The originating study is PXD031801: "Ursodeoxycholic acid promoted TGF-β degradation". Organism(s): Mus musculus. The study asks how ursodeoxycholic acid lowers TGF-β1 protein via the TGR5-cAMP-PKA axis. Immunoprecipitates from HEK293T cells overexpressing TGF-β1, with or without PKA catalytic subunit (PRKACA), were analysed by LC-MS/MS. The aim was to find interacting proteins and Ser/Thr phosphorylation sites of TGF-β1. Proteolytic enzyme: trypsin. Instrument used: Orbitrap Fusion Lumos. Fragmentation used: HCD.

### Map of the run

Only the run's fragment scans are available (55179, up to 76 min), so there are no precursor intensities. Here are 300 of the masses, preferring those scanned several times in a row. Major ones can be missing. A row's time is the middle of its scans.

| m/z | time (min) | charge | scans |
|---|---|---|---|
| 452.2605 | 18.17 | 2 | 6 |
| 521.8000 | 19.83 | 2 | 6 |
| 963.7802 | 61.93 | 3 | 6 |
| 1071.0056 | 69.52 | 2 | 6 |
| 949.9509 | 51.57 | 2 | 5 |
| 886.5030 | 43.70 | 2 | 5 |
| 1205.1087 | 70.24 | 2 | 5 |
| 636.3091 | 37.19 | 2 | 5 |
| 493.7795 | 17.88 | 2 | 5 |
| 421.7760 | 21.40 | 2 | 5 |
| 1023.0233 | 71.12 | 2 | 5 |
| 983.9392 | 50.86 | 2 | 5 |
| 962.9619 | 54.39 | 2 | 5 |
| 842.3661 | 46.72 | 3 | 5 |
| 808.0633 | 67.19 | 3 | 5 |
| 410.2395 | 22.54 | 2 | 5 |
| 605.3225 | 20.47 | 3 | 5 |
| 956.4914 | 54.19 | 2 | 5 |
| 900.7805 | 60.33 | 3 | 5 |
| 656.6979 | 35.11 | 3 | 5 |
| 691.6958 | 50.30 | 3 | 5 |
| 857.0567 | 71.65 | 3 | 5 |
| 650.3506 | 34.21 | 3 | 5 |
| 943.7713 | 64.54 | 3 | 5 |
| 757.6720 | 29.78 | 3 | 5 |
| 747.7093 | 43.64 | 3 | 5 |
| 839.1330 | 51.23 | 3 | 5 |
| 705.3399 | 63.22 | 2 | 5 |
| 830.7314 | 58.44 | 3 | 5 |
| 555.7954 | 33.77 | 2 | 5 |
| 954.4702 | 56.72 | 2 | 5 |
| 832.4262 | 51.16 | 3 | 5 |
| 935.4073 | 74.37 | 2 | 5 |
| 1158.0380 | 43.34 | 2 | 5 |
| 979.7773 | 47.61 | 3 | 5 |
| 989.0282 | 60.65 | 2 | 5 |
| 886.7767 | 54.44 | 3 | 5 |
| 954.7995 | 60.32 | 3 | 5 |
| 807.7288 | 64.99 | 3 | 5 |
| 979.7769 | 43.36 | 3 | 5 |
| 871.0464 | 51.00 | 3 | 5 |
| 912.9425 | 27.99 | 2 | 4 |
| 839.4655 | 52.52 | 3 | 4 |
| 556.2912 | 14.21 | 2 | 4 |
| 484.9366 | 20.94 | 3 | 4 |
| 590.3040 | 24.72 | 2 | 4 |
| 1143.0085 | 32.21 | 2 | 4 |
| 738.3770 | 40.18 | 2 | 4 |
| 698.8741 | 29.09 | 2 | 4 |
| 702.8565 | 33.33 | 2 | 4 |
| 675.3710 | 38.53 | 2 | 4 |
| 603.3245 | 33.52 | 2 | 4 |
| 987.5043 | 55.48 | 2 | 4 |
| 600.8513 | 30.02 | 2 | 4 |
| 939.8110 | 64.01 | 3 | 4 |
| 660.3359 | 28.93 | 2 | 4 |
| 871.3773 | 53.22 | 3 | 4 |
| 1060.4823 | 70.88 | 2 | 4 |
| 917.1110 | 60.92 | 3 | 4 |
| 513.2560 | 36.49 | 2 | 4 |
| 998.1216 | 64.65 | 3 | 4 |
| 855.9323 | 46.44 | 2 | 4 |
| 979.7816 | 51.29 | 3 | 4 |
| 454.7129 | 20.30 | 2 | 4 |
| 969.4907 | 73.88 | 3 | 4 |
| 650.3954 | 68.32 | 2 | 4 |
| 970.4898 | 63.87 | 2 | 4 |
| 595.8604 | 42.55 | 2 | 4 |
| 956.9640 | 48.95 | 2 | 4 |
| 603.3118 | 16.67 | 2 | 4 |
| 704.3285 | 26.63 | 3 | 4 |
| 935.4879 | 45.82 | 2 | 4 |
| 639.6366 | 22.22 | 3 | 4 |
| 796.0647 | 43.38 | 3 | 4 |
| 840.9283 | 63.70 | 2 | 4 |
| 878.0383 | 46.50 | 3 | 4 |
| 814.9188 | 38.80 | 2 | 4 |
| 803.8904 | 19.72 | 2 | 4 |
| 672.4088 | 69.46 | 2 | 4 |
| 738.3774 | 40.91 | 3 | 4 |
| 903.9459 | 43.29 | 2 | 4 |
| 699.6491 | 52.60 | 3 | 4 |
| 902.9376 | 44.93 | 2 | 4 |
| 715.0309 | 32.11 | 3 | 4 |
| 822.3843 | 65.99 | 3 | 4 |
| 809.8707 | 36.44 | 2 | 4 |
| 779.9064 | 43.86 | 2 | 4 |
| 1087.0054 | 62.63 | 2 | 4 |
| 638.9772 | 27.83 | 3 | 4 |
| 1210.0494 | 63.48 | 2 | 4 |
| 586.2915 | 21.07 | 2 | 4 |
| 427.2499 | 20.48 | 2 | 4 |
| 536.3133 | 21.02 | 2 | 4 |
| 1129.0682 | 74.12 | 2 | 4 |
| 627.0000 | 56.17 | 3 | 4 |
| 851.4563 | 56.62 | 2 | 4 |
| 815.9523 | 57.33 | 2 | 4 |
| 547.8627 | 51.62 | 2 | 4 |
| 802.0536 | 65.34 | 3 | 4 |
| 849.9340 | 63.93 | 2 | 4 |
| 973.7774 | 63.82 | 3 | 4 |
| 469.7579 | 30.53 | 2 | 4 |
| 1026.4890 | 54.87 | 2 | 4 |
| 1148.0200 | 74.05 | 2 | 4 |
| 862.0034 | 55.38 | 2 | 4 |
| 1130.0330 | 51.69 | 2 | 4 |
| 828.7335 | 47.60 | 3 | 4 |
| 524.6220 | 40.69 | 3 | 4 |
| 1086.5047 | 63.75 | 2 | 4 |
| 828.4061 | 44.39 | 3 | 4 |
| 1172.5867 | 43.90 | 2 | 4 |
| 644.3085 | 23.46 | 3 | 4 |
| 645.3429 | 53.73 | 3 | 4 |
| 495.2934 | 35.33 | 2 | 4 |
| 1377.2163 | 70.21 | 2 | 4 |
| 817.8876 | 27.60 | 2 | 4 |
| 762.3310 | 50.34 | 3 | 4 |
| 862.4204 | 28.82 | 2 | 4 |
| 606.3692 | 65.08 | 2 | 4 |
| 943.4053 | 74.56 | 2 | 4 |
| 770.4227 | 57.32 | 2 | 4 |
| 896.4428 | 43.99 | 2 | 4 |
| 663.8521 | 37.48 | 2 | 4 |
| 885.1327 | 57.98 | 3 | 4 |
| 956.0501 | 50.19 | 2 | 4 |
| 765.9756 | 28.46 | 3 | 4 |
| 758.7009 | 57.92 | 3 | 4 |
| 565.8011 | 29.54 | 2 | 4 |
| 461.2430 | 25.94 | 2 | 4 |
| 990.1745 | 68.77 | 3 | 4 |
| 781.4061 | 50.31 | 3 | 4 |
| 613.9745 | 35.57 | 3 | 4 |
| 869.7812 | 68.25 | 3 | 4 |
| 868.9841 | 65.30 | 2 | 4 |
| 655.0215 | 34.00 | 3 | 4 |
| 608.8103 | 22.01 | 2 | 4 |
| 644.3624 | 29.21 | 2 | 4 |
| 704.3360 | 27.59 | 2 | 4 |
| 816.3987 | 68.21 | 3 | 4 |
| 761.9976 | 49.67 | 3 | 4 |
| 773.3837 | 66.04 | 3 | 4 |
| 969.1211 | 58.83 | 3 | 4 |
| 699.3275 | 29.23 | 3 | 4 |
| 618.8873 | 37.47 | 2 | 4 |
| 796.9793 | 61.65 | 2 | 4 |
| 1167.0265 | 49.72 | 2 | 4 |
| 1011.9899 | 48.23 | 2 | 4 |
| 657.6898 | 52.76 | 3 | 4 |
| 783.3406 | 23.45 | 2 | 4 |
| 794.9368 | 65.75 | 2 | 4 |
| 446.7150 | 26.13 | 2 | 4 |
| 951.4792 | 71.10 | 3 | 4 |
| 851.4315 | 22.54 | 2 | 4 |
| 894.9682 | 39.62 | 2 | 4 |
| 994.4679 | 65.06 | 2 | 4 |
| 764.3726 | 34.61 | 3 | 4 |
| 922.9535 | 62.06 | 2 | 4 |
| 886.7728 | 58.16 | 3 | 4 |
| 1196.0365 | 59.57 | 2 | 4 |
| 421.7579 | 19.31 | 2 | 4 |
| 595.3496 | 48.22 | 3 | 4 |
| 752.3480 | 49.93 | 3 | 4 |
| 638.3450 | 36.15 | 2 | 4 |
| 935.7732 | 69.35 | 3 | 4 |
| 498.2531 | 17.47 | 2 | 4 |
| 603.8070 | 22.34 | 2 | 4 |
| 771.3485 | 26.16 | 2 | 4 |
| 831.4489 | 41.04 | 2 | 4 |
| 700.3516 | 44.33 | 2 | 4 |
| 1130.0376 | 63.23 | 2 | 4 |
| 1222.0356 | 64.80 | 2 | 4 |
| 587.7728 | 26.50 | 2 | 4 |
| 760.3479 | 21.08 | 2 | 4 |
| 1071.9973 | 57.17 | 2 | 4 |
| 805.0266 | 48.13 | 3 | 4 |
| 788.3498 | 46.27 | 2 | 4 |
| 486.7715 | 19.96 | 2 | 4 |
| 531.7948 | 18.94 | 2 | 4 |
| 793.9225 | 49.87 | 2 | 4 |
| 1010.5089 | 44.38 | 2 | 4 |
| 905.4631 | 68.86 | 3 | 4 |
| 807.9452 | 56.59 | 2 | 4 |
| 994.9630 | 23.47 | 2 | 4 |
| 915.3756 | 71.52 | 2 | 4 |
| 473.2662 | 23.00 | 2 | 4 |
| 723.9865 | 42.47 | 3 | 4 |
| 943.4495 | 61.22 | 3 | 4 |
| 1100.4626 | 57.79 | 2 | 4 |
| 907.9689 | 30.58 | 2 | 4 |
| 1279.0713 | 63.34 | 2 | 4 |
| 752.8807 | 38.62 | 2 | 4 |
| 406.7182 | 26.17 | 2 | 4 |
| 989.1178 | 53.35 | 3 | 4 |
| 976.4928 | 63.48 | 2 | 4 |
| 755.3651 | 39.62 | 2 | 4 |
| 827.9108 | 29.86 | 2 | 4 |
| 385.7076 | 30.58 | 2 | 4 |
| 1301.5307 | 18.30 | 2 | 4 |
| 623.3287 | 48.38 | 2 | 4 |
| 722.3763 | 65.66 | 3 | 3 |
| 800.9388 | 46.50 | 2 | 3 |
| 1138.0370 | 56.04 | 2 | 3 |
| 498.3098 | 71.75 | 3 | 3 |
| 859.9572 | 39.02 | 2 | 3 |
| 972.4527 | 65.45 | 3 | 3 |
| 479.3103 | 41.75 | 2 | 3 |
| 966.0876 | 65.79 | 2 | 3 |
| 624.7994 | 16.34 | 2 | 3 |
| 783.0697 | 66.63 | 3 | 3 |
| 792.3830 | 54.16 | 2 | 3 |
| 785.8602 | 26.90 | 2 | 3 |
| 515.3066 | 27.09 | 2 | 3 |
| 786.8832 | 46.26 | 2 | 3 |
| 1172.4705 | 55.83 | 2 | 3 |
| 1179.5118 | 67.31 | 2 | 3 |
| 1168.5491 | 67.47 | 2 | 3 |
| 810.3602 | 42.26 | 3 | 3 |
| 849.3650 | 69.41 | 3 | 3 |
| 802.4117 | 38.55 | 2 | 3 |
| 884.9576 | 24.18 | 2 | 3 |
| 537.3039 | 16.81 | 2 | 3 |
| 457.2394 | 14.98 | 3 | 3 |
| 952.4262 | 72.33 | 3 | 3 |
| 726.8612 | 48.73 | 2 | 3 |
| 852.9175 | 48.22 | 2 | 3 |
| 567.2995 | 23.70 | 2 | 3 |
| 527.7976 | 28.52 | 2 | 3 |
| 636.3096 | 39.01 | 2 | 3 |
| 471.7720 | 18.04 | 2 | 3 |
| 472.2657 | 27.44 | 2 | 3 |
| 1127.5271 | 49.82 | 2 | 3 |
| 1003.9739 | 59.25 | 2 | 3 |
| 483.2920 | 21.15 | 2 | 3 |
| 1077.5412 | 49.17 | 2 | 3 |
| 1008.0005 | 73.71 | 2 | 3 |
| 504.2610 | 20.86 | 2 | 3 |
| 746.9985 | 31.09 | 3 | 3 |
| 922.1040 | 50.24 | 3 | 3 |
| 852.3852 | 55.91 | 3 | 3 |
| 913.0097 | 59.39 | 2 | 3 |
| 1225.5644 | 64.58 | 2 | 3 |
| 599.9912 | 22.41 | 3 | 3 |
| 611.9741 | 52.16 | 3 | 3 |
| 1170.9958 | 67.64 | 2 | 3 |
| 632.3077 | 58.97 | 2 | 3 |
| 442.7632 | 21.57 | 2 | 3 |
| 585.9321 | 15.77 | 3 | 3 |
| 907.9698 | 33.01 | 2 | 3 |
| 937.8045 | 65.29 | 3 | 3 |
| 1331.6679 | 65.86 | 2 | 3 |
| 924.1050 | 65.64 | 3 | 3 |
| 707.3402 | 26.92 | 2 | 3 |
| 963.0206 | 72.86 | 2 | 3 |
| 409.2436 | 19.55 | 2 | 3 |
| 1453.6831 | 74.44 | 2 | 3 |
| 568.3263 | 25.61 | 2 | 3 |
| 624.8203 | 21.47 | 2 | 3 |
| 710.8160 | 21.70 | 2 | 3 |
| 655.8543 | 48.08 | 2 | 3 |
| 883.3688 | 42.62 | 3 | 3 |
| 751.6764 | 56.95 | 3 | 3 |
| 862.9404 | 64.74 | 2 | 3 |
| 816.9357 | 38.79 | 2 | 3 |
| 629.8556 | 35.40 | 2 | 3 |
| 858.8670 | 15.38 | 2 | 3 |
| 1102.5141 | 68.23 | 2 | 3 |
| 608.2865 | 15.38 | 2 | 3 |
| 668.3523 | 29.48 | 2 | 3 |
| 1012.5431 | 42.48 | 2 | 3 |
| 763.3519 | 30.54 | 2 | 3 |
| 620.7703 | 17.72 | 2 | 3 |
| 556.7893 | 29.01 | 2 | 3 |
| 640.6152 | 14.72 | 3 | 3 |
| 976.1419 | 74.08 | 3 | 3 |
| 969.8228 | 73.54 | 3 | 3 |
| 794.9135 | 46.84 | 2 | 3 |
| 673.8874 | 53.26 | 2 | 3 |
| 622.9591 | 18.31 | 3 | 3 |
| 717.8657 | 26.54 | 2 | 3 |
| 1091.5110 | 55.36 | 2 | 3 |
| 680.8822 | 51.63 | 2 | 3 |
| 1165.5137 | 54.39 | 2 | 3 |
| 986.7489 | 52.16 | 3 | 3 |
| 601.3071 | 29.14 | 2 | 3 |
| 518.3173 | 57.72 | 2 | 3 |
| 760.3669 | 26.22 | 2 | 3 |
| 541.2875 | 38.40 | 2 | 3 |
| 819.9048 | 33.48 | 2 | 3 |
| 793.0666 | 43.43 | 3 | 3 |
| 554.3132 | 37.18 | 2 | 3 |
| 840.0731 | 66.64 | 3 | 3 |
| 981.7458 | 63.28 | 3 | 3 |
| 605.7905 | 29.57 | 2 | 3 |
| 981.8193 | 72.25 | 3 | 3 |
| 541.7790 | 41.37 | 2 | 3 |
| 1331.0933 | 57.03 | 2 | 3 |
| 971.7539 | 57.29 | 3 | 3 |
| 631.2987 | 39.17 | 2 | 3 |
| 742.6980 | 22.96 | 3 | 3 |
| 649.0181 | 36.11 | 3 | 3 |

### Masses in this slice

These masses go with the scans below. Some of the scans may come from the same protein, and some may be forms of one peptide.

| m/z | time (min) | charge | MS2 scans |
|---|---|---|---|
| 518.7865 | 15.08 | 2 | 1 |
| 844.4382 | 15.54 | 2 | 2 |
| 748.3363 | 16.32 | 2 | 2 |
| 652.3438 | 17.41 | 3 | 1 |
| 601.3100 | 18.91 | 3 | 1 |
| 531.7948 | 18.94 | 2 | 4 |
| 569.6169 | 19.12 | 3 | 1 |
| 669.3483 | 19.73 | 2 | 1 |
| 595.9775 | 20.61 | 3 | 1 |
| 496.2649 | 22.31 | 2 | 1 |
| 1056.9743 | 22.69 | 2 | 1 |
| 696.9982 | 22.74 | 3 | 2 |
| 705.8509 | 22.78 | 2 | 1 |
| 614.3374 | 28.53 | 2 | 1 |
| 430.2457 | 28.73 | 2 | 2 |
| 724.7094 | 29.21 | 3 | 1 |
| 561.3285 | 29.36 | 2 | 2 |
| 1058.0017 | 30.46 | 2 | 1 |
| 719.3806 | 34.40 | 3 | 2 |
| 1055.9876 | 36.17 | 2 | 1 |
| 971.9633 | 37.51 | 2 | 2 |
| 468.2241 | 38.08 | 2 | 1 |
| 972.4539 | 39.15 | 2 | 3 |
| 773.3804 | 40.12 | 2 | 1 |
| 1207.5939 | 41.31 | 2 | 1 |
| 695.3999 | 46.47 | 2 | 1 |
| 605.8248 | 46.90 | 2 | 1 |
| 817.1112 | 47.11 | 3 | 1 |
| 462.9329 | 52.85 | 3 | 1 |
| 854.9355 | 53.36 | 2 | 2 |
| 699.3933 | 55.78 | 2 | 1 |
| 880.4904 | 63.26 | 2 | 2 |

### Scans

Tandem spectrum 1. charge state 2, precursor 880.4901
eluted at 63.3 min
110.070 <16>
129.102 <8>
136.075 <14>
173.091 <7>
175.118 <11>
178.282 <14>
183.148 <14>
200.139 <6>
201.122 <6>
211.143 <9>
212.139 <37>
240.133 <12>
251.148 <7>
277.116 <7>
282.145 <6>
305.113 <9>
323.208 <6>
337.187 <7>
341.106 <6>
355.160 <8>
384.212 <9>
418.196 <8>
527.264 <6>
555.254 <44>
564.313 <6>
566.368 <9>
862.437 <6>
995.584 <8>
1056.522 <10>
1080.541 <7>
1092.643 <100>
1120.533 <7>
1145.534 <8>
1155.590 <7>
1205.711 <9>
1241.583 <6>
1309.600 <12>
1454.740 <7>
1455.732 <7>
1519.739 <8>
Best match: (+26)-DYLHLPPEIVPATLR
Confidence in the match: 0.75
Alternative assignments: nothing close
Peak annotations: y1 175.12, y9 995.58, y10 1092.64, y11 1205.71, b2 305.11, b3 418.20, b4 555.25, b7 862.44, a2 277.12, int AT 173.09, int LP-CO 183.15, int LP 211.14, int LH 251.15, imm(H) 110.07, imm(Y) 136.08

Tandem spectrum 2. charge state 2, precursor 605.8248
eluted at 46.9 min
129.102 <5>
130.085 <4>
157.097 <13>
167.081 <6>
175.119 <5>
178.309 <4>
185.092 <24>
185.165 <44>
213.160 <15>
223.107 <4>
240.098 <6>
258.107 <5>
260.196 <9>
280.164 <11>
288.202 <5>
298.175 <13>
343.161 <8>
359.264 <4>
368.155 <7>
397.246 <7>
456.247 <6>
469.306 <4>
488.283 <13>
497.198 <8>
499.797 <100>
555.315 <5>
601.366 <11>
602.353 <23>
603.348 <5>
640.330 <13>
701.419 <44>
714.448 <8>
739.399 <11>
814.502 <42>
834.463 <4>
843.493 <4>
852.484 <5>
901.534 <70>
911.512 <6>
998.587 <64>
Best match: (pyro)-QQQELIAELR
Confidence in the match: 0.90
Alternative assignments: nothing close
Peak annotations: y1 175.12, y2 288.20, y4 488.28, y5 601.37, y6 714.45, y7 843.49, b2 240.10, b3 368.16, b4 497.20
Further peaks fit a co-eluting peptide: VLPSIVNEVLK/2 at m/z 605.87, with b2 213.16, y2 260.20, y3 359.26, b4 397.25, y5 602.35, y6 701.42, y7 814.50, b8 852.48, y8 901.53, y9 998.59

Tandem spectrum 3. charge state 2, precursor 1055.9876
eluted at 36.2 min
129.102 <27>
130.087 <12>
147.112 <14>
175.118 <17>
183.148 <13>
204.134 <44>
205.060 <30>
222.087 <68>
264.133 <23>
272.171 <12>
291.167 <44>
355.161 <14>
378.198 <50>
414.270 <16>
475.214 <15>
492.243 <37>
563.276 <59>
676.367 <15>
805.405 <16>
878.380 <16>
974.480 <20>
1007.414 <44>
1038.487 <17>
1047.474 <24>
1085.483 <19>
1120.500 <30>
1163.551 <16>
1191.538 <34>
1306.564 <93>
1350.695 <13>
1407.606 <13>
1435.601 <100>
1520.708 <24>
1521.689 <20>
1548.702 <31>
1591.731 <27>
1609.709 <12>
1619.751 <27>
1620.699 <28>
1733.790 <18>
Best match: QAQQERDELADEIANSSGK and a sodium ion in place of a proton (+21.982 Da), position not fixed by the fragments
Confidence in the match: 0.90
Alternative assignments: nothing close
Peak annotations: y1 147.11, y2 204.13, y3 291.17, y4 378.20, y5 492.24, y6 563.28, y7 676.37, y8 805.41, b7 878.38, b8 1007.41, b9 1120.50, b10 1191.54, b11 1306.56, b12 1435.60, b13 1548.70, b14 1619.75, b15 1733.79, y1-H2O 129.10, y1-NH3 130.09, y5-NH3 475.21, a12 1407.61, a14 1591.73, parent-NH3++ 1047.47

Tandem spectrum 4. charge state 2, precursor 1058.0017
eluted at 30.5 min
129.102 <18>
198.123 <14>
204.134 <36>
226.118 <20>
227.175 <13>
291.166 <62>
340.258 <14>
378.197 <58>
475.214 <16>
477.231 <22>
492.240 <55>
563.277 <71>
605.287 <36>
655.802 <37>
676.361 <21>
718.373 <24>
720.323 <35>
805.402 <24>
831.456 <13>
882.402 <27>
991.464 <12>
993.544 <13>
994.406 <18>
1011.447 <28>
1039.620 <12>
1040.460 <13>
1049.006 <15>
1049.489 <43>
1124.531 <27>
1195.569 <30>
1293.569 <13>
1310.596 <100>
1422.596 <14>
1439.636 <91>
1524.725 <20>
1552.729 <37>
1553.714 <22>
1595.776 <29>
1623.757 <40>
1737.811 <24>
Against scan 3, the neutral mass is about 4.03 Da heavier. Shared peaks include that scan's y2, y3, y4, y5, y6, y7 and y8. Shifted by that mass: scan 3's b7 to 882.40, b8 to 1011.45, b9 to 1124.53, b10 to 1195.57, b11 to 1310.60.
Best match: (+26)-QAQQERDELADEIANSSGK
Confidence in the match: 0.55
Alternative assignments: nothing close
Peak annotations: y2 204.13, y3 291.17, y4 378.20, y5 492.24, y6 563.28, y7 676.36, y8 805.40, y10 991.46, b2 226.12, b7 882.40, b8 1011.45, b9 1124.53, b10 1195.57, b11 1310.60, b11++ 655.80, b12 1439.64, b12++ 720.32, b13 1552.73, b14 1623.76, b15 1737.81, y1-H2O 129.10, y5-NH3 475.21, b11-NH3 1293.57, a2 198.12, a13 1524.73, parent-NH3++ 1049.49

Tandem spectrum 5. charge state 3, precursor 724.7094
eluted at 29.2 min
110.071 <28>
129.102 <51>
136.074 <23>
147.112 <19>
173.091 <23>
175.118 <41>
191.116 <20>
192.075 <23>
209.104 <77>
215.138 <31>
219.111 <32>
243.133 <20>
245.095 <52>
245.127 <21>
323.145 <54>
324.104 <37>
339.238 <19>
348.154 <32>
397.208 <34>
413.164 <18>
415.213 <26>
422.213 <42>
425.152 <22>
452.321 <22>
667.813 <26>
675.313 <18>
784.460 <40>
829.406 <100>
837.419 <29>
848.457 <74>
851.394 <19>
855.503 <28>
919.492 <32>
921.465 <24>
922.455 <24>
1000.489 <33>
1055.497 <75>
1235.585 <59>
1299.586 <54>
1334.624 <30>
Best match: AHNVPLKLPM(ox)PEPGELEER
Confidence in the match: 0.90
Alternative assignments: nothing close
Peak annotations: y1 175.12, y7 829.41, y9 1055.50, y11 1299.59, b2 209.10, b3 323.15, b4 422.21, y11-CH4SO 1235.59, int PLK 339.24, int PGEL 397.21, int EPGE 413.16, int PLKL 452.32, imm(H) 110.07

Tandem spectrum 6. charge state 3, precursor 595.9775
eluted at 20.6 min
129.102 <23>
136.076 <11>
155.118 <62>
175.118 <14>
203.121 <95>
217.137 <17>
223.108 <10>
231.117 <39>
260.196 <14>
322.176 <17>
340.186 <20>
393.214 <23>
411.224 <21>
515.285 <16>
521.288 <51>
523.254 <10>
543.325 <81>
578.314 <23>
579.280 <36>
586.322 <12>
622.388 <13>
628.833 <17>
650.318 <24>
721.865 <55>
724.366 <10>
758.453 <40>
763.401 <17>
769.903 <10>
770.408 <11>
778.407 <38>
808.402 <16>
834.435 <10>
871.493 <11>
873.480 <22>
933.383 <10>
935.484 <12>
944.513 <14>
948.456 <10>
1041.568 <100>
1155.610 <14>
Best match: VMLGETNPADSKPGTIR
Confidence in the match: 0.99
Alternative assignments: nothing close
Peak annotations: y1 175.12, y5 543.33, y7 758.45, y8 873.48, y9 944.51, y10 1041.57, y10++ 521.29, y11 1155.61, y11++ 578.31, y12++ 628.83, y14++ 721.87, y15++ 778.41, b2 231.12, a2 203.12

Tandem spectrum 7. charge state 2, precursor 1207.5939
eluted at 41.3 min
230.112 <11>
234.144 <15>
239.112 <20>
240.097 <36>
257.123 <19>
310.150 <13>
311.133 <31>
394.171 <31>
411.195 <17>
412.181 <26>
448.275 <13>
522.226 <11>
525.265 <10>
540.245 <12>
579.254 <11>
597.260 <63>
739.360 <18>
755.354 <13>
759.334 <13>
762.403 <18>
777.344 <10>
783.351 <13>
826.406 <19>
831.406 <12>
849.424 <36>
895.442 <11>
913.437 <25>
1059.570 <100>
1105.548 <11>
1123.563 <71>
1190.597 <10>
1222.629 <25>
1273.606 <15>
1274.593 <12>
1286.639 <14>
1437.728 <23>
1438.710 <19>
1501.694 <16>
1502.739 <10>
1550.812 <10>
Best match: QQATQGWINTYPLSSGM(ox)STISK
Confidence in the match: 0.90
Alternative assignments: nothing close
Peak annotations: y2 234.14, y4 448.28, y7 739.36, y8 826.41, y11 1123.56, y12 1286.64, y14 1501.69, b2 257.12, b8 913.44, y9-CH4SO 849.42, y11-CH4SO 1059.57, y11-H2O 1105.55, y12-CH4SO 1222.63, b2-H2O 239.11, b2-NH3 240.10, b3-H2O 310.15, b3-NH3 311.13, b4-H2O 411.20, b4-NH3 412.18, b5-NH3 540.25, b6-NH3 597.26, b7-NH3 783.35, b8-H2O 895.44, b11-H2O 1273.61, b11-NH3 1274.59, int TQ 230.11

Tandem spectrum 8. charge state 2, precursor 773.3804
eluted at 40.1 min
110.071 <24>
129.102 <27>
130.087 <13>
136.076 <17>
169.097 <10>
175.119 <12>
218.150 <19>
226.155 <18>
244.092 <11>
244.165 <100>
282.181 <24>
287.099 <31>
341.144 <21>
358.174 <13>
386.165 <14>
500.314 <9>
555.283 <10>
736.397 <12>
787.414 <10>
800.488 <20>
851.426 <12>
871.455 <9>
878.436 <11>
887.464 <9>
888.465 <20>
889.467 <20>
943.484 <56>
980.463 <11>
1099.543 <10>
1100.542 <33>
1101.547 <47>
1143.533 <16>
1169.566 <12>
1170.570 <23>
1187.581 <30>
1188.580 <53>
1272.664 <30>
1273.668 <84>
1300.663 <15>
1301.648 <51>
Best match: (+26)-QADYVPSDQDLLR
Confidence in the match: 0.25
Alternative assignments: KWMRENVPENSR (confidence 0.05)
More than one peptide fits the precursor and some of the fragments.
Peak annotations (first sequence): y1 175.12, y8 943.48, b3 341.14, y10-NH3 1188.58, imm(Y) 136.08

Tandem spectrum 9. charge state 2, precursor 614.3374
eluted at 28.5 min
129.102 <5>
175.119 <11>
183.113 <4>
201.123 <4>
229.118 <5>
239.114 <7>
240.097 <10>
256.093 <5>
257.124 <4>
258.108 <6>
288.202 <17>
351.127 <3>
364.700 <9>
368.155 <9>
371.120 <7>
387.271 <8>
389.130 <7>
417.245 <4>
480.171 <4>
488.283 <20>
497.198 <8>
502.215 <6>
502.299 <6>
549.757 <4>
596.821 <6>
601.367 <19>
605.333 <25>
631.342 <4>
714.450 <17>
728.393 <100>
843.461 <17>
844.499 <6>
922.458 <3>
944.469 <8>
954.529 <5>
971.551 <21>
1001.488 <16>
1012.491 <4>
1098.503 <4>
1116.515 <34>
Relative to scan 2, the neutral mass is about 17.03 Da heavier. Recurring here: scan 2's y1, y2, y4, y5 and y6. Shifted by that mass: scan 2's b2 to 257.12.
Best match: QQQELIAELR
Confidence in the match: 0.99
Alternative assignments: nothing close
Peak annotations: y1 175.12, y2 288.20, y3 417.25, y4 488.28, y5 601.37, y6 714.45, y8 971.55, b2 257.12, y8-NH3 954.53, b2-H2O 239.11, b2-NH3 240.10, b3-NH3 368.16, b4-NH3 497.20, b8-H2O 922.46, parent-H2O++ 605.33

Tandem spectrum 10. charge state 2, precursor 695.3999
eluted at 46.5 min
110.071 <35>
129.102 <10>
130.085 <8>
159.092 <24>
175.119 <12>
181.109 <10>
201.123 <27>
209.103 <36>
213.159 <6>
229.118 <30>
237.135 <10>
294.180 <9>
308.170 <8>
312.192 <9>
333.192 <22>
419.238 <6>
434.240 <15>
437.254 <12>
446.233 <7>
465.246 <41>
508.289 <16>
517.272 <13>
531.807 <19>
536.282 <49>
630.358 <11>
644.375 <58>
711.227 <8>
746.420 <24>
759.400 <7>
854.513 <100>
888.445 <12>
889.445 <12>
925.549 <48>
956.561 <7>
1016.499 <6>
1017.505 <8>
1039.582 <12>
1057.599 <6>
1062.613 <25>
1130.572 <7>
Best match: DLVHAPLPLTWK
Confidence in the match: 0.99
Alternative assignments: nothing close
Peak annotations: y2 333.19, y3 434.24, y5 644.38, y7 854.51, y8 925.55, y9 1062.61, y9++ 531.81, b2 229.12, b4 465.25, b5 536.28, b7 746.42, b9 956.56, b10 1057.60, y1-H2O 129.10, y1-NH3 130.09, b6-H2O++ 308.17, b10-H2O 1039.58, a2 201.12, a4 437.25, a5 508.29, int HA-CO 181.11, int HA 209.10, int LV 213.16, int VH 237.14, int PLT-H2O 294.18, int PLT 312.19, int HAPL 419.24, imm(H) 110.07, imm(W) 159.09

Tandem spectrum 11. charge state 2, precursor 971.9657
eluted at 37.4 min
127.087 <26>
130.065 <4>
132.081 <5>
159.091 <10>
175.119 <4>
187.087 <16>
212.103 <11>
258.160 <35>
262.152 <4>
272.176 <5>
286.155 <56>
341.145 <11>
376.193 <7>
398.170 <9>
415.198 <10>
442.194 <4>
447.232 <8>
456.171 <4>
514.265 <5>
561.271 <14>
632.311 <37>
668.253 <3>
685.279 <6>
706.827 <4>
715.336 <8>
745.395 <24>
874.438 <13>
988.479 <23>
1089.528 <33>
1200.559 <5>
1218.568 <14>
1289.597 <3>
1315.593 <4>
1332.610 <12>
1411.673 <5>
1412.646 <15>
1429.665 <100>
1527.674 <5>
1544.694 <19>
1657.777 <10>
Best match: VWLDPNETNEIANANSR
Confidence in the match: 0.99
Alternative assignments: nothing close
Peak annotations: y1 175.12, y2 262.15, y3 376.19, y4 447.23, y5 561.27, y6 632.31, y7 745.40, y8 874.44, y9 988.48, y10 1089.53, y11 1218.57, y12 1332.61, y13 1429.67, y13++ 715.34, y14 1544.69, y15 1657.78, b2 286.16, b4 514.27, y11-H2O 1200.56, y12-NH3 1315.59, y13-NH3 1412.65, y13-NH3++ 706.83, y14-NH3 1527.67, a2 258.16, int PN 212.10, int PNE 341.15, int WLD 415.20, int PNET 442.19, int DPNE 456.17, int PNETNE 685.28, imm(W) 159.09

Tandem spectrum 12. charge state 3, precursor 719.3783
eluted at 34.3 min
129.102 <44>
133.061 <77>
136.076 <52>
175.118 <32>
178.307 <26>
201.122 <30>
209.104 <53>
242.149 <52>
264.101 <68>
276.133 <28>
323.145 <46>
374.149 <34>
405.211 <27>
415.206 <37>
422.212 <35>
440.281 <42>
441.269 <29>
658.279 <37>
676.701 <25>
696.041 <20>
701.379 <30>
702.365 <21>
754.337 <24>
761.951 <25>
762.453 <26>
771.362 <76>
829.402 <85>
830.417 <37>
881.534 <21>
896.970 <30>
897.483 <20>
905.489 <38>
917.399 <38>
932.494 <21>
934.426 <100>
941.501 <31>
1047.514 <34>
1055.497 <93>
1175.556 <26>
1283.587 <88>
Compared with scan 5, this peptide measures about 15.99 Da lighter. Recurring here: that scan's b2, b3, b4, y1, y7 and y9. Moved by the same mass: scan 5's y11 to 1283.59.
Best match: AHNVPLKLPMPEPGELEER
Confidence in the match: 0.90
Alternative assignments: nothing close
Peak annotations: y1 175.12, y7 829.40, y7++ 415.21, y9 1055.50, y11 1283.59, b2 209.10, b3 323.15, b4 422.21

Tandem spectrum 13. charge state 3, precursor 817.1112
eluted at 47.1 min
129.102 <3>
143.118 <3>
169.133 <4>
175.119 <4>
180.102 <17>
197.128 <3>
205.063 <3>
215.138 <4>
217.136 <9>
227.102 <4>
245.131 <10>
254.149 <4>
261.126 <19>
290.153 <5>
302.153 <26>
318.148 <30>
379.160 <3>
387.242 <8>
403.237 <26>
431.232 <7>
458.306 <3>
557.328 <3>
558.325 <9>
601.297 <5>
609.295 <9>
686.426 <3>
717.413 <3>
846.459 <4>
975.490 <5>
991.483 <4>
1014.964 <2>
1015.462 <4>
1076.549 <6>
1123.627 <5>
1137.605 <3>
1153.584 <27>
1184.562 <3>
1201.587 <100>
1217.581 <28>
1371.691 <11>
Best match: (ac)-SRGSHDVLLVESGGDLVKPGGSLK
Confidence in the match: 0.60
Alternative assignments: nothing close
Peak annotations: y6 558.33, y7 686.43, y1-H2O 129.10
Further peaks fit a co-eluting peptide: IM(ox)GIPEEEQMGLLR/2 at m/z 816.41, with y1 175.12, b2 261.13, b3 318.15, b4 431.23, y4 458.31, y6 717.41, y8 975.49, y10 1201.59, y12 1371.69

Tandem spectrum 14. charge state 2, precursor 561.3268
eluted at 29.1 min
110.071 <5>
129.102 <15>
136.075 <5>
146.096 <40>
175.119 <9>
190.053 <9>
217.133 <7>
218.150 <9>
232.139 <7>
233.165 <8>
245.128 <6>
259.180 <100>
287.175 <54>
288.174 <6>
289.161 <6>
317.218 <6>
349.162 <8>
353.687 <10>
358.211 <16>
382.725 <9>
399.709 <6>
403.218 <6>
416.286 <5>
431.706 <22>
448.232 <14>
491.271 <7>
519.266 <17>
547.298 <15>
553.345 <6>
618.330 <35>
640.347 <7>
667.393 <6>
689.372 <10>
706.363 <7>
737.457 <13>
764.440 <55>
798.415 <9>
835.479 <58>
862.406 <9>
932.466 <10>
Best match: (+26)-IFAPNHVVAK
Confidence in the match: 0.80
Alternative assignments: nothing close
Peak annotations: y2 218.15, y3 317.22, y4 416.29, y5 553.35, y6 667.39, y7 764.44, y7++ 382.73, y8 835.48, b2 287.18, b3 358.21, b6 706.36, b6++ 353.69, b7++ 403.22, y1-H2O 129.10, a2 259.18, int PNH 349.16, int PNHV 448.23, int PNHVV 547.30, int PNHVVA 618.33, imm(H) 110.07

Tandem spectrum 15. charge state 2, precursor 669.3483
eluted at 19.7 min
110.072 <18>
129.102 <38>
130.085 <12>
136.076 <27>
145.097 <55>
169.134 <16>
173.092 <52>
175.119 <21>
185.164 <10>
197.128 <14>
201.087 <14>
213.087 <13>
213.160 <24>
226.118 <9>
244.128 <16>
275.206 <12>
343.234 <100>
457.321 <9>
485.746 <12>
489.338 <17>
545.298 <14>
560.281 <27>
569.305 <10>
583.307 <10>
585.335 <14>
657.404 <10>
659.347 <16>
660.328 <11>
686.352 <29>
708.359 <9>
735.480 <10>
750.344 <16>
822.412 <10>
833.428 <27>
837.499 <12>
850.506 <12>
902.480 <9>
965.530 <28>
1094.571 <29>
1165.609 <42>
Best match: TAAEN(deam)DFVTLKK
Confidence in the match: 0.99
Alternative assignments: nothing close
Peak annotations: y2 275.21, y4 489.34, y6 735.48, y7 850.51, y8 965.53, y9 1094.57, y10 1165.61, y10++ 583.31, b2 173.09, b3 244.13, y1-H2O 129.10, y1-NH3 130.09, b3-H2O 226.12, a2 145.10, int TLK 343.23

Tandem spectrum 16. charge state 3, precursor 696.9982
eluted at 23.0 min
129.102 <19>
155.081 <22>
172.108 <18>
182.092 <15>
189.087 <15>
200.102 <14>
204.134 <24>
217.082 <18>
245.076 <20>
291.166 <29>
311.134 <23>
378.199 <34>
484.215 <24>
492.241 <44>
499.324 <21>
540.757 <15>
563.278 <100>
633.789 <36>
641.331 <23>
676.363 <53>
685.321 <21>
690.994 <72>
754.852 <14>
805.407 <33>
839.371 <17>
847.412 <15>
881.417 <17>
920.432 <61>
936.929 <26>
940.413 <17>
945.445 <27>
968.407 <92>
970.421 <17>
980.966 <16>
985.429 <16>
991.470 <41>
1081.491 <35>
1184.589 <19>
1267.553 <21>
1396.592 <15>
Against scan 3, the neutral mass is about 21.99 Da lighter. Shared peaks include scan 3's y2, y3, y4, y5, y6, y7 and y8. Shifted by that mass: that scan's b8 to 985.43.
Best match: QAQQERDELADEIANSSGK
Confidence in the match: 0.99
Alternative assignments: nothing close
Peak annotations: y2 204.13, y3 291.17, y4 378.20, y5 492.24, y6 563.28, y7 676.36, y8 805.41, y9 920.43, y10 991.47, y16++ 881.42, y17++ 945.45, y18++ 980.97, b2 200.10, b8 985.43, y1-H2O 129.10, y17-NH3++ 936.93, b2-H2O 182.09, b3-NH3 311.13, b7-NH3 839.37, b8-NH3 968.41, b8-H2O++ 484.22, b9-NH3 1081.49, b9-H2O++ 540.76, b11-NH3 1267.55, b11-H2O++ 633.79, b12-NH3 1396.59, b13-H2O++ 754.85, a2 172.11, parent-H2O+++ 690.99, int DE-CO 217.08, int DE 245.08

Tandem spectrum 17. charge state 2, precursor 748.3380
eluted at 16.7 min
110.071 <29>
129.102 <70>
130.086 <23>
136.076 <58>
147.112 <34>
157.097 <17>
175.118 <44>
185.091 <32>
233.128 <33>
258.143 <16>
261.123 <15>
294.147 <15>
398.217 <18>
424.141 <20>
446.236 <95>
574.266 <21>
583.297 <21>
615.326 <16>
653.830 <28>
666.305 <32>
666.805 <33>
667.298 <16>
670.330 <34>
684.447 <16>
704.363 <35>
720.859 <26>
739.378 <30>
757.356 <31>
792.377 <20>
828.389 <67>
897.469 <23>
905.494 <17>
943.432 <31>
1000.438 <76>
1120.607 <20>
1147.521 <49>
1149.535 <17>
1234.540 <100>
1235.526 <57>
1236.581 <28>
Best match: YPSFGDASSHPSSR selected as M+1
Confidence in the match: 0.99
Alternative assignments: nothing close
Peak annotations: y1 175.12, y4 446.24, y5 583.30, y6 670.33, y7 757.36, y8 828.39, y9 943.43, y10 1000.44, y11 1147.52, y11++ 574.27, y12 1234.54, y13++ 666.31, b2 261.12, a2 233.13, int PS-CO 157.10, int PS 185.09, imm(H) 110.07, imm(Y) 136.08, y13++ isotope 666.81

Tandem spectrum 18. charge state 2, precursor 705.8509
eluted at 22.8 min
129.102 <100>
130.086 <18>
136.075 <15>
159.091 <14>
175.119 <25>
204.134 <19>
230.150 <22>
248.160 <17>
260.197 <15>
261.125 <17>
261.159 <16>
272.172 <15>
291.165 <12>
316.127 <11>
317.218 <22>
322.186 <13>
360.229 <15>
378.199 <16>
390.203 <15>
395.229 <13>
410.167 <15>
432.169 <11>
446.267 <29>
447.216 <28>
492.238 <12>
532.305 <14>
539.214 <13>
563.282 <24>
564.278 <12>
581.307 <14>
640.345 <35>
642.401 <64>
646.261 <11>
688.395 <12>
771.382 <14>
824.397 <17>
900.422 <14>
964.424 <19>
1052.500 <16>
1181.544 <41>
Best match: TKEEVNEWFTK
Confidence in the match: 0.99
Alternative assignments: nothing close
Peak annotations: y2 248.16, y3 395.23, y4 581.31, y6 824.40, y8 1052.50, y9 1181.54, b2 230.15, y1-H2O 129.10, y1-NH3 130.09, y3-NH3 378.20, y4-NH3 564.28, imm(W) 159.09

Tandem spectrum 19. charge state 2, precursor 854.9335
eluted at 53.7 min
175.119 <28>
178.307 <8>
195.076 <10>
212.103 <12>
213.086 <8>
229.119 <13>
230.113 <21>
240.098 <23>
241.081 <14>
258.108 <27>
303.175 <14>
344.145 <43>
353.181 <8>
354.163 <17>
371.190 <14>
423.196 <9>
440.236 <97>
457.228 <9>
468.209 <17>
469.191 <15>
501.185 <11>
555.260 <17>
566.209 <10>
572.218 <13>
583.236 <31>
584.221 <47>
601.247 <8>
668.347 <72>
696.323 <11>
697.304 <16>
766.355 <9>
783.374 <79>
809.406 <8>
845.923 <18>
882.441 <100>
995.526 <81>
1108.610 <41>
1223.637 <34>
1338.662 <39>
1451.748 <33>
Best match: QELDDLLVDLDHQR
Confidence in the match: 0.99
Alternative assignments: nothing close
Peak annotations: y1 175.12, y2 303.18, y3 440.24, y4 555.26, y5 668.35, y6 783.37, y7 882.44, y8 995.53, y9 1108.61, y10 1223.64, y11 1338.66, y12 1451.75, b2 258.11, b3 371.19, b5 601.25, y6-NH3 766.36, b2-H2O 240.10, b2-NH3 241.08, b3-H2O 353.18, b3-NH3 354.16, b4-H2O 468.21, b4-NH3 469.19, b5-H2O 583.24, b5-NH3 584.22, b6-H2O 696.32, b6-NH3 697.30, b7-H2O 809.41, a2 230.11, parent-H2O++ 845.92, int LD 229.12, int LDD 344.15, int LDDL 457.23

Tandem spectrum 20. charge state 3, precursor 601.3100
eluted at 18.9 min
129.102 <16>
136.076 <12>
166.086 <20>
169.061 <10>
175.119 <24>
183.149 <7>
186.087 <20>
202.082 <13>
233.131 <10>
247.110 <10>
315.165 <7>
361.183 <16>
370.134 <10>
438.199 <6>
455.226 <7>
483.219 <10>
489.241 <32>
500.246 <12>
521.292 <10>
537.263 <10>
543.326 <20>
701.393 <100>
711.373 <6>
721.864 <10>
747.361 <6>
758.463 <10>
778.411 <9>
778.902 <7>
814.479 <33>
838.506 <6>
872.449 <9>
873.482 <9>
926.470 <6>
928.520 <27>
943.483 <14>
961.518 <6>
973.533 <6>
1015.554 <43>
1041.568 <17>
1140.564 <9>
Against scan 6, this peptide measures about 16.00 Da heavier. The peaks in common include scan 6's y1, y5, y7, y8, y10, y10++, y14++ and y15++. Shifted by that mass: scan 6's b2 to 247.11.
Best match: VM(ox)LGETNPADSKPGTIR
Confidence in the match: 0.90
Alternative assignments: nothing close
Peak annotations: y1 175.12, y5 543.33, y7 758.46, y8 873.48, y10 1041.57, y10++ 521.29, y14++ 721.86, y15++ 778.41, b2 247.11
Further peaks fit a co-eluting peptide: ANSNLVLQADR/2 at m/z 600.82, with b2 186.09, y3 361.18, y4 489.24, b5 500.25, y6 701.39, y7 814.48, y8 928.52, y9 1015.55

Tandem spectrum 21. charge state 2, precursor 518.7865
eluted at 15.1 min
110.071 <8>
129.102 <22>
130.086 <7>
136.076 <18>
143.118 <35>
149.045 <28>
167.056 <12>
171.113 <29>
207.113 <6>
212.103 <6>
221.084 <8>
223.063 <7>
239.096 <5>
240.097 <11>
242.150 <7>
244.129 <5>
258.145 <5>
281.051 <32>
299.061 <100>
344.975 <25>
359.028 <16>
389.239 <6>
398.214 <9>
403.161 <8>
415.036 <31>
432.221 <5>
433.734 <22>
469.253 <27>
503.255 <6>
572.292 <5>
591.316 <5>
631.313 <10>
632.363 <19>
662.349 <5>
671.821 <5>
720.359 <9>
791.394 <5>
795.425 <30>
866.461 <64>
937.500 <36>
Best match: VAAYDKLEK
Confidence in the match: 0.99
Alternative assignments: nothing close
Peak annotations: y3 389.24, y5 632.36, y6 795.43, y6++ 398.21, y7 866.46, y7++ 433.73, y8 937.50, y8++ 469.25, b2 171.11, b3 242.15, y1-H2O 129.10, y1-NH3 130.09, y2-H2O 258.15, b6-NH3 631.31, a2 143.12, int DK 244.13, imm(Y) 136.08

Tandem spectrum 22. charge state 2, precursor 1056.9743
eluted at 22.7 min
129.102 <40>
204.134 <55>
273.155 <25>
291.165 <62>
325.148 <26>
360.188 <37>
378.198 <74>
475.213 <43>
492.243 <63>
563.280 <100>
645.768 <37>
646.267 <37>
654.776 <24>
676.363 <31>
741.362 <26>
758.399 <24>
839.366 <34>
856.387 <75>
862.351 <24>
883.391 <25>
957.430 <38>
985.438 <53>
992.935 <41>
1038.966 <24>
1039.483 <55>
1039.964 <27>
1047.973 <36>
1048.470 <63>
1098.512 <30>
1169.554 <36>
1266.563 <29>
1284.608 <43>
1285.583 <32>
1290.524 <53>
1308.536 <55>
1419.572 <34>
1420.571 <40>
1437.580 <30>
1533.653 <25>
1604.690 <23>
Relative to scan 16, the neutral mass is about 23.96 Da heavier. Shared peaks include scan 16's b8, y2, y3, y4, y5, y6 and y7. Moved by the same mass, divided by the ion's charge: that scan's y17++ to 957.43, y18++ to 992.94.
Best match: QAQQERDELADEIANSSGK with an aluminium ion in place of three protons (+23.958 Da); the site is not settled
Confidence in the match: 0.90
Alternative assignments: nothing close
Peak annotations: y2 204.13, y3 291.17, y4 378.20, y5 492.24, y6 563.28, y7 676.36, y17++ 957.43, y18++ 992.94, b6 741.36, b7 856.39, b8 985.44, b9 1098.51, b10 1169.55, b11 1308.54, b11++ 654.78, b12 1437.58, y1-H2O 129.10, y3-H2O 273.16, y4-H2O 360.19, y5-NH3 475.21, b7-NH3 839.37, b11-H2O 1290.52, b11-H2O++ 645.77, b11-NH3++ 646.27, b12-H2O 1419.57, b12-NH3 1420.57, b13-NH3 1533.65, b14-NH3 1604.69, parent-H2O++ 1047.97, parent-NH3++ 1048.47

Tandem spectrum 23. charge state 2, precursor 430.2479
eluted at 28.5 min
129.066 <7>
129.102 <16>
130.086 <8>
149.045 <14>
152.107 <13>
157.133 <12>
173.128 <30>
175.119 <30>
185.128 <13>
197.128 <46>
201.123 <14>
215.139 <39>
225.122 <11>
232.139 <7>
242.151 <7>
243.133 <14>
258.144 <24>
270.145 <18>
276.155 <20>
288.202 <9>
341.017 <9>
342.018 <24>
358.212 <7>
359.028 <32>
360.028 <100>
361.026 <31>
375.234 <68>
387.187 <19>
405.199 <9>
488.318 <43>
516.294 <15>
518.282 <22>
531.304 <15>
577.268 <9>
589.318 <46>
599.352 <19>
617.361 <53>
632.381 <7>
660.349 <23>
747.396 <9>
Best match: ELEISLR
Confidence in the match: 0.98
Alternative assignments: nothing close
Peak annotations: y1 175.12, y2 288.20, y3 375.23, y4 488.32, y5 617.36, b2 243.13, y3-NH3 358.21, y5-H2O 599.35, b2-H2O 225.12, a2 215.14

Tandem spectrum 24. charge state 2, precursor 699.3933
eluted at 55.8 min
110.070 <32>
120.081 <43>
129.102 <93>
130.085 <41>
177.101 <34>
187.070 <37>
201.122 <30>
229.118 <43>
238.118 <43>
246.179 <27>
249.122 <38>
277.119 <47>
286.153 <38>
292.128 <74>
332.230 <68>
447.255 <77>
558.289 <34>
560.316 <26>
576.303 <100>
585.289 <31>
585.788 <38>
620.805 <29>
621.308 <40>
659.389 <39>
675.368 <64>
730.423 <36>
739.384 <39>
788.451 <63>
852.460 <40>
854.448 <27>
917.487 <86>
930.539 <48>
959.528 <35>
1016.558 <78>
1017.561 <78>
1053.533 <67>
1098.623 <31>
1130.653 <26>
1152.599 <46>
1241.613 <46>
Best match: (pyro)-QTLLHYISNVVK
Confidence in the match: 0.99
Alternative assignments: nothing close
Peak annotations: y2 246.18, y8 959.53, b6 739.38, b7 852.46, b9 1053.53, b10 1152.60, y1-H2O 129.10, y1-NH3 130.09, imm(H) 110.07

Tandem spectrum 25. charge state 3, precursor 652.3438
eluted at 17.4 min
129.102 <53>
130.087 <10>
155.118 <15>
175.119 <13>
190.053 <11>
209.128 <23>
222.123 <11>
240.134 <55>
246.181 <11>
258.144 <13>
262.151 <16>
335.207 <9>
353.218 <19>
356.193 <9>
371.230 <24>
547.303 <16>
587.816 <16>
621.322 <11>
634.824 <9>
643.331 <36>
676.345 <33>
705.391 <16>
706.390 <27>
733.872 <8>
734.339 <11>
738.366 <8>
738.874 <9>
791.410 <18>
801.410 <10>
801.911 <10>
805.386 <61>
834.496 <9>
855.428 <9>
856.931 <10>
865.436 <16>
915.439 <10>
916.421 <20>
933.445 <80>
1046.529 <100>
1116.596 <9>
Best match: (+26)-AKQTLENERGELANEVK
Confidence in the match: 0.35
Alternative assignments: nothing close
Peak annotations: y2 246.18, y14++ 801.41, y15++ 865.44, b13++ 733.87, b15++ 855.43, y1-H2O 129.10, y1-NH3 130.09, y15-NH3++ 856.93, b2-NH3 209.13, y14++ isotope 801.91

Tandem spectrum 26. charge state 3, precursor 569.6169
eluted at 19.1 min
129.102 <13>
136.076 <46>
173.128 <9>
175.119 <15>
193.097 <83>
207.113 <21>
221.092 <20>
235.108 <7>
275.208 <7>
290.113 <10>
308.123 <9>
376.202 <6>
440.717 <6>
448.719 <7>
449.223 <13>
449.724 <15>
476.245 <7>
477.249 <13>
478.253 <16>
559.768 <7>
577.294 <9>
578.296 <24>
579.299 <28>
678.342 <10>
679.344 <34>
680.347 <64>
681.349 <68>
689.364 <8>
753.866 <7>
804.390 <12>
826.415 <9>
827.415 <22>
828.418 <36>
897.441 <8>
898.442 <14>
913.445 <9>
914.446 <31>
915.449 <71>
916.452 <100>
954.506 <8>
Best match: VTEEFFHQGDIEKK
Confidence in the match: 0.90
Alternative assignments: nothing close
Peak annotations: y2 275.21, y8 954.51, y12++ 753.87, y13++ 804.39, y1-H2O 129.10, y11-H2O++ 680.35, a2 173.13

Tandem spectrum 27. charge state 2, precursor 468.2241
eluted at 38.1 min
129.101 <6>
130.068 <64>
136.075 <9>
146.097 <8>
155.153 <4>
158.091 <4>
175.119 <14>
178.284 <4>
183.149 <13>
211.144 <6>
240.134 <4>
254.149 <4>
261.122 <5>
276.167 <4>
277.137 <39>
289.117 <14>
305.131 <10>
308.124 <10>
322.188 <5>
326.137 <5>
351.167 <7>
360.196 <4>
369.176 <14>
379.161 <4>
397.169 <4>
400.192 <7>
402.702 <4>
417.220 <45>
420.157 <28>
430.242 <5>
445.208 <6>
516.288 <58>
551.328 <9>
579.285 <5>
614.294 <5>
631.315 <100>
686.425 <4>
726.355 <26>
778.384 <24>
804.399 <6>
Best match: (+26)-MFDVGGQR
Confidence in the match: 0.85
Alternative assignments: nothing close
Peak annotations: y1 175.12, y3 360.20, y4 417.22, y5 516.29, y6 631.32, y7 778.38, b2 305.13, b3 420.16, y1-NH3 158.09, y4-NH3 400.19, y6-NH3 614.29, a1 130.07, a2 277.14

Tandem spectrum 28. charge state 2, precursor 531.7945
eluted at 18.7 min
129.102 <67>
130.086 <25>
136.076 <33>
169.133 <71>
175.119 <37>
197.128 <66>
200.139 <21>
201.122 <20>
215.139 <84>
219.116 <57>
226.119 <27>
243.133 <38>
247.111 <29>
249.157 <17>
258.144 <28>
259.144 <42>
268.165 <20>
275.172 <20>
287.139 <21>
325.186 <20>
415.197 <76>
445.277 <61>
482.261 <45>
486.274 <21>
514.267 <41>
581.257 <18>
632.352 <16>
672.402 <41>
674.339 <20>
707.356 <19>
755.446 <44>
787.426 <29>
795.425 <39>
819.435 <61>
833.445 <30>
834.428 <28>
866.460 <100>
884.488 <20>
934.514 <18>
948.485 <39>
Best match: no peptide assigned

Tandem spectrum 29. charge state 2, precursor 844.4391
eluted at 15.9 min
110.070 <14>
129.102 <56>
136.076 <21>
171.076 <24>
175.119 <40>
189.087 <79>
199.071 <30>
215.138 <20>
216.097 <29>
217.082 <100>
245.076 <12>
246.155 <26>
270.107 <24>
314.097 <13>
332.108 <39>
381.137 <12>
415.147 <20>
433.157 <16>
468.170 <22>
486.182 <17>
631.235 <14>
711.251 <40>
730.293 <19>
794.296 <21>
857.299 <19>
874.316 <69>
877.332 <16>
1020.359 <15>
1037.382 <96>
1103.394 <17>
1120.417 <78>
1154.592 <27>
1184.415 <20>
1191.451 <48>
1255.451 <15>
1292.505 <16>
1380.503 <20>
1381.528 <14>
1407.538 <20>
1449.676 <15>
Best match: EIYKDANTQVHTLR
Confidence in the match: 0.60
Alternative assignments: KIEFPMPNEEARAR (confidence 0.15)
More than one peptide fits the precursor and some of the fragments.
Peak annotations (first sequence): y1 175.12, y10 1154.59, a2 215.14, imm(H) 110.07, imm(Y) 136.08

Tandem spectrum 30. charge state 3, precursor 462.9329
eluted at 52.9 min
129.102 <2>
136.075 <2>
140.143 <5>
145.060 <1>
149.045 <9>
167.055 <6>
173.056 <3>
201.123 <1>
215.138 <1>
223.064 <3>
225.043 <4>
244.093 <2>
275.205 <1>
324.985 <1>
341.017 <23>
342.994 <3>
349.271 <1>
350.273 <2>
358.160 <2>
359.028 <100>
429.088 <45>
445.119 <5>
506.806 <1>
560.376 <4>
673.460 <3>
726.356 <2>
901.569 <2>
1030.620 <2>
Best match: DGAIEDIITALKK
Confidence in the match: 0.90
Alternative assignments: nothing close
Peak annotations: y2 275.21, y5 560.38, y6 673.46, y8 901.57, y9 1030.62, b2 173.06, b3 244.09, y1-H2O 129.10, y9-H2O++ 506.81, a2 145.06

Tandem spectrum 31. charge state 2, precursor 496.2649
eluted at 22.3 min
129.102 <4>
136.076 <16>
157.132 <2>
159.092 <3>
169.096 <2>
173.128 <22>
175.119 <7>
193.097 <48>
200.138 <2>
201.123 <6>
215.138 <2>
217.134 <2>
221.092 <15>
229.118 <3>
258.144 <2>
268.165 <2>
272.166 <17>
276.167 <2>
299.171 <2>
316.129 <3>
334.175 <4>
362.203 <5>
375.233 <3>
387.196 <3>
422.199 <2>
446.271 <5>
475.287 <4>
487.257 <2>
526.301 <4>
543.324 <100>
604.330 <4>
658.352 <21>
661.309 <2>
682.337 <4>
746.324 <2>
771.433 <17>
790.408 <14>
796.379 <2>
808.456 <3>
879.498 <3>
Best match: GYLDPAVTR
Confidence in the match: 0.99
Alternative assignments: nothing close
Peak annotations: y1 175.12, y2 276.17, y3 375.23, y4 446.27, y5 543.32, y5++ 272.17, y6 658.35, y7 771.43, b2 221.09, b3 334.18, y5-NH3 526.30, a2 193.10, parent-H2O++ 487.26, int PA 169.10, int VT-CO 173.13, int VT 201.12, int LD 229.12, int PAV 268.17, imm(Y) 136.08

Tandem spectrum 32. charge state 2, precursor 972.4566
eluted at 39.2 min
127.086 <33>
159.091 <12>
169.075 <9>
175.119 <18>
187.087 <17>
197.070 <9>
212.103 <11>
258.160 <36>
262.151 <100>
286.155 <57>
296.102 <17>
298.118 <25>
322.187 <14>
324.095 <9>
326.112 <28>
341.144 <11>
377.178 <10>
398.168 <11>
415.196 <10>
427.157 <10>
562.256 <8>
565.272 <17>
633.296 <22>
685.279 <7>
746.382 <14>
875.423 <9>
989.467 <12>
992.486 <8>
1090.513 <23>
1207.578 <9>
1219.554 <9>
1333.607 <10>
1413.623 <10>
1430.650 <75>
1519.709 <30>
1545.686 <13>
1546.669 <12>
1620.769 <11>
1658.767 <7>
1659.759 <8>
Compared with scan 11, the neutral mass is about 0.98 Da heavier. Recurring here: that scan's b2, y1 and y2. Shifted by that mass: scan 11's y3 to 377.18, y5 to 562.26, y6 to 633.30, y7 to 746.38, y8 to 875.42.
Best match: VWLDPNETNEIANAN(deam)SR
Confidence in the match: 0.99
Alternative assignments: nothing close
Peak annotations: y1 175.12, y2 262.15, y3 377.18, y5 562.26, y6 633.30, y7 746.38, y8 875.42, y9 989.47, y10 1090.51, y11 1219.55, y12 1333.61, y13 1430.65, y14 1545.69, y15 1658.77, b2 286.16, y13-NH3 1413.62, a2 258.16, int PN 212.10, int PNE 341.14, int WLD 415.20, int PNETNE 685.28, imm(W) 159.09, y15 isotope 1659.76

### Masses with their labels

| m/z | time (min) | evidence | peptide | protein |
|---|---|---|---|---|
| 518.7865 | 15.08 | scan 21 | VAAYDKLEK | - |
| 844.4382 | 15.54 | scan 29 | EIYKDANTQVHTLR (uncertain) | Fmnl2, if the peptide is right |
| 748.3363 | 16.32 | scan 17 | YPSFGDASSHPSSR selected as M+1 | - |
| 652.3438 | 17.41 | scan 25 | (+26)-AKQTLENERGELANEVK (only a guess) | - |
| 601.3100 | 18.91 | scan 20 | VM(ox)LGETNPADSKPGTIR | Nme2 (or a close relative) |
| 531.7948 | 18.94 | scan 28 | unknown | - |
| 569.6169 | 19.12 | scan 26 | VTEEFFHQGDIEKK | - |
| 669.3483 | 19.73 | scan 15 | TAAEN(deam)DFVTLKK | - |
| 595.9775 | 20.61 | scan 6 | VMLGETNPADSKPGTIR | Nme2 (or a close relative) |
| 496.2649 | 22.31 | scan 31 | GYLDPAVTR | Fmnl2 |
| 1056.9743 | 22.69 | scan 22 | QAQQERDELADEIANSSGK and an aluminium ion in place of three protons (+23.958 Da), position not fixed by the fragments | - |
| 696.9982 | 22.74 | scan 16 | QAQQERDELADEIANSSGK | - |
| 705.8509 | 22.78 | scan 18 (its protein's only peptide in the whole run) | TKEEVNEWFTK | Mrto4 (rests on one peptide) |
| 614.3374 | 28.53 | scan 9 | QQQELIAELR | Fmnl2 (or a close relative) |
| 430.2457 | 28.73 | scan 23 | ELEISLR | Fmnl2 (or a close relative) |
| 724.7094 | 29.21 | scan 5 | AHNVPLKLPM(ox)PEPGELEER | Fmnl2 |
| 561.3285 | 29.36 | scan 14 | (+26)-IFAPNHVVAK (uncertain) | Rpl18a, if the peptide is right |
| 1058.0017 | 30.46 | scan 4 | (+26)-QAQQERDELADEIANSSGK (uncertain) | - |
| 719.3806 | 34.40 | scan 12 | AHNVPLKLPMPEPGELEER | Fmnl2 |
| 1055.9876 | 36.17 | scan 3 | QAQQERDELADEIANSSGK with a sodium ion in place of a proton (+21.982 Da); the site is not settled | - |
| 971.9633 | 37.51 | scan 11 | VWLDPNETNEIANANSR | Rpl19 |
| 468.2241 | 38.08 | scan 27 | (+26)-MFDVGGQR | Gnas (or a close relative) |
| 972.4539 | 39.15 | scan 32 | VWLDPNETNEIANAN(deam)SR | Rpl19 |
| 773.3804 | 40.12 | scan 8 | (+26)-QADYVPSDQDLLR (only a guess) | Gnas, if the peptide is right |
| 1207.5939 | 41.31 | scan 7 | QQATQGWINTYPLSSGM(ox)STISK | - |
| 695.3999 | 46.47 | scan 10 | DLVHAPLPLTWK | - |
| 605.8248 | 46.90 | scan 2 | (pyro)-QQQELIAELR | Fmnl2 (or a close relative) |
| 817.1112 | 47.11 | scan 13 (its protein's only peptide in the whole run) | (ac)-SRGSHDVLLVESGGDLVKPGGSLK (uncertain) | Fd (A2NXE0), if the peptide is right (rests on one peptide) |
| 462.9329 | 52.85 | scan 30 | DGAIEDIITALKK | Fmnl2 |
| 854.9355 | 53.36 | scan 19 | QELDDLLVDLDHQR | - |
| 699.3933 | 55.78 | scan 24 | (pyro)-QTLLHYISNVVK | Fmnl2 |
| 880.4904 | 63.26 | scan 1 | (+26)-DYLHLPPEIVPATLR (uncertain) | Rps10, if the peptide is right |

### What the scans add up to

- Scans 2, 5, 9, 12, 23, 24, 30 and 31: 6 peptides of Formin-like protein 2 (Fmnl2, A2APV2). These scans cover residues 16-34, 85-93, 109-115, 860-871, 1023-1032 and 1047-1059 of its 1086 residues. 2 of the peptides could also come from a close relative. Scan 29 may belong here too.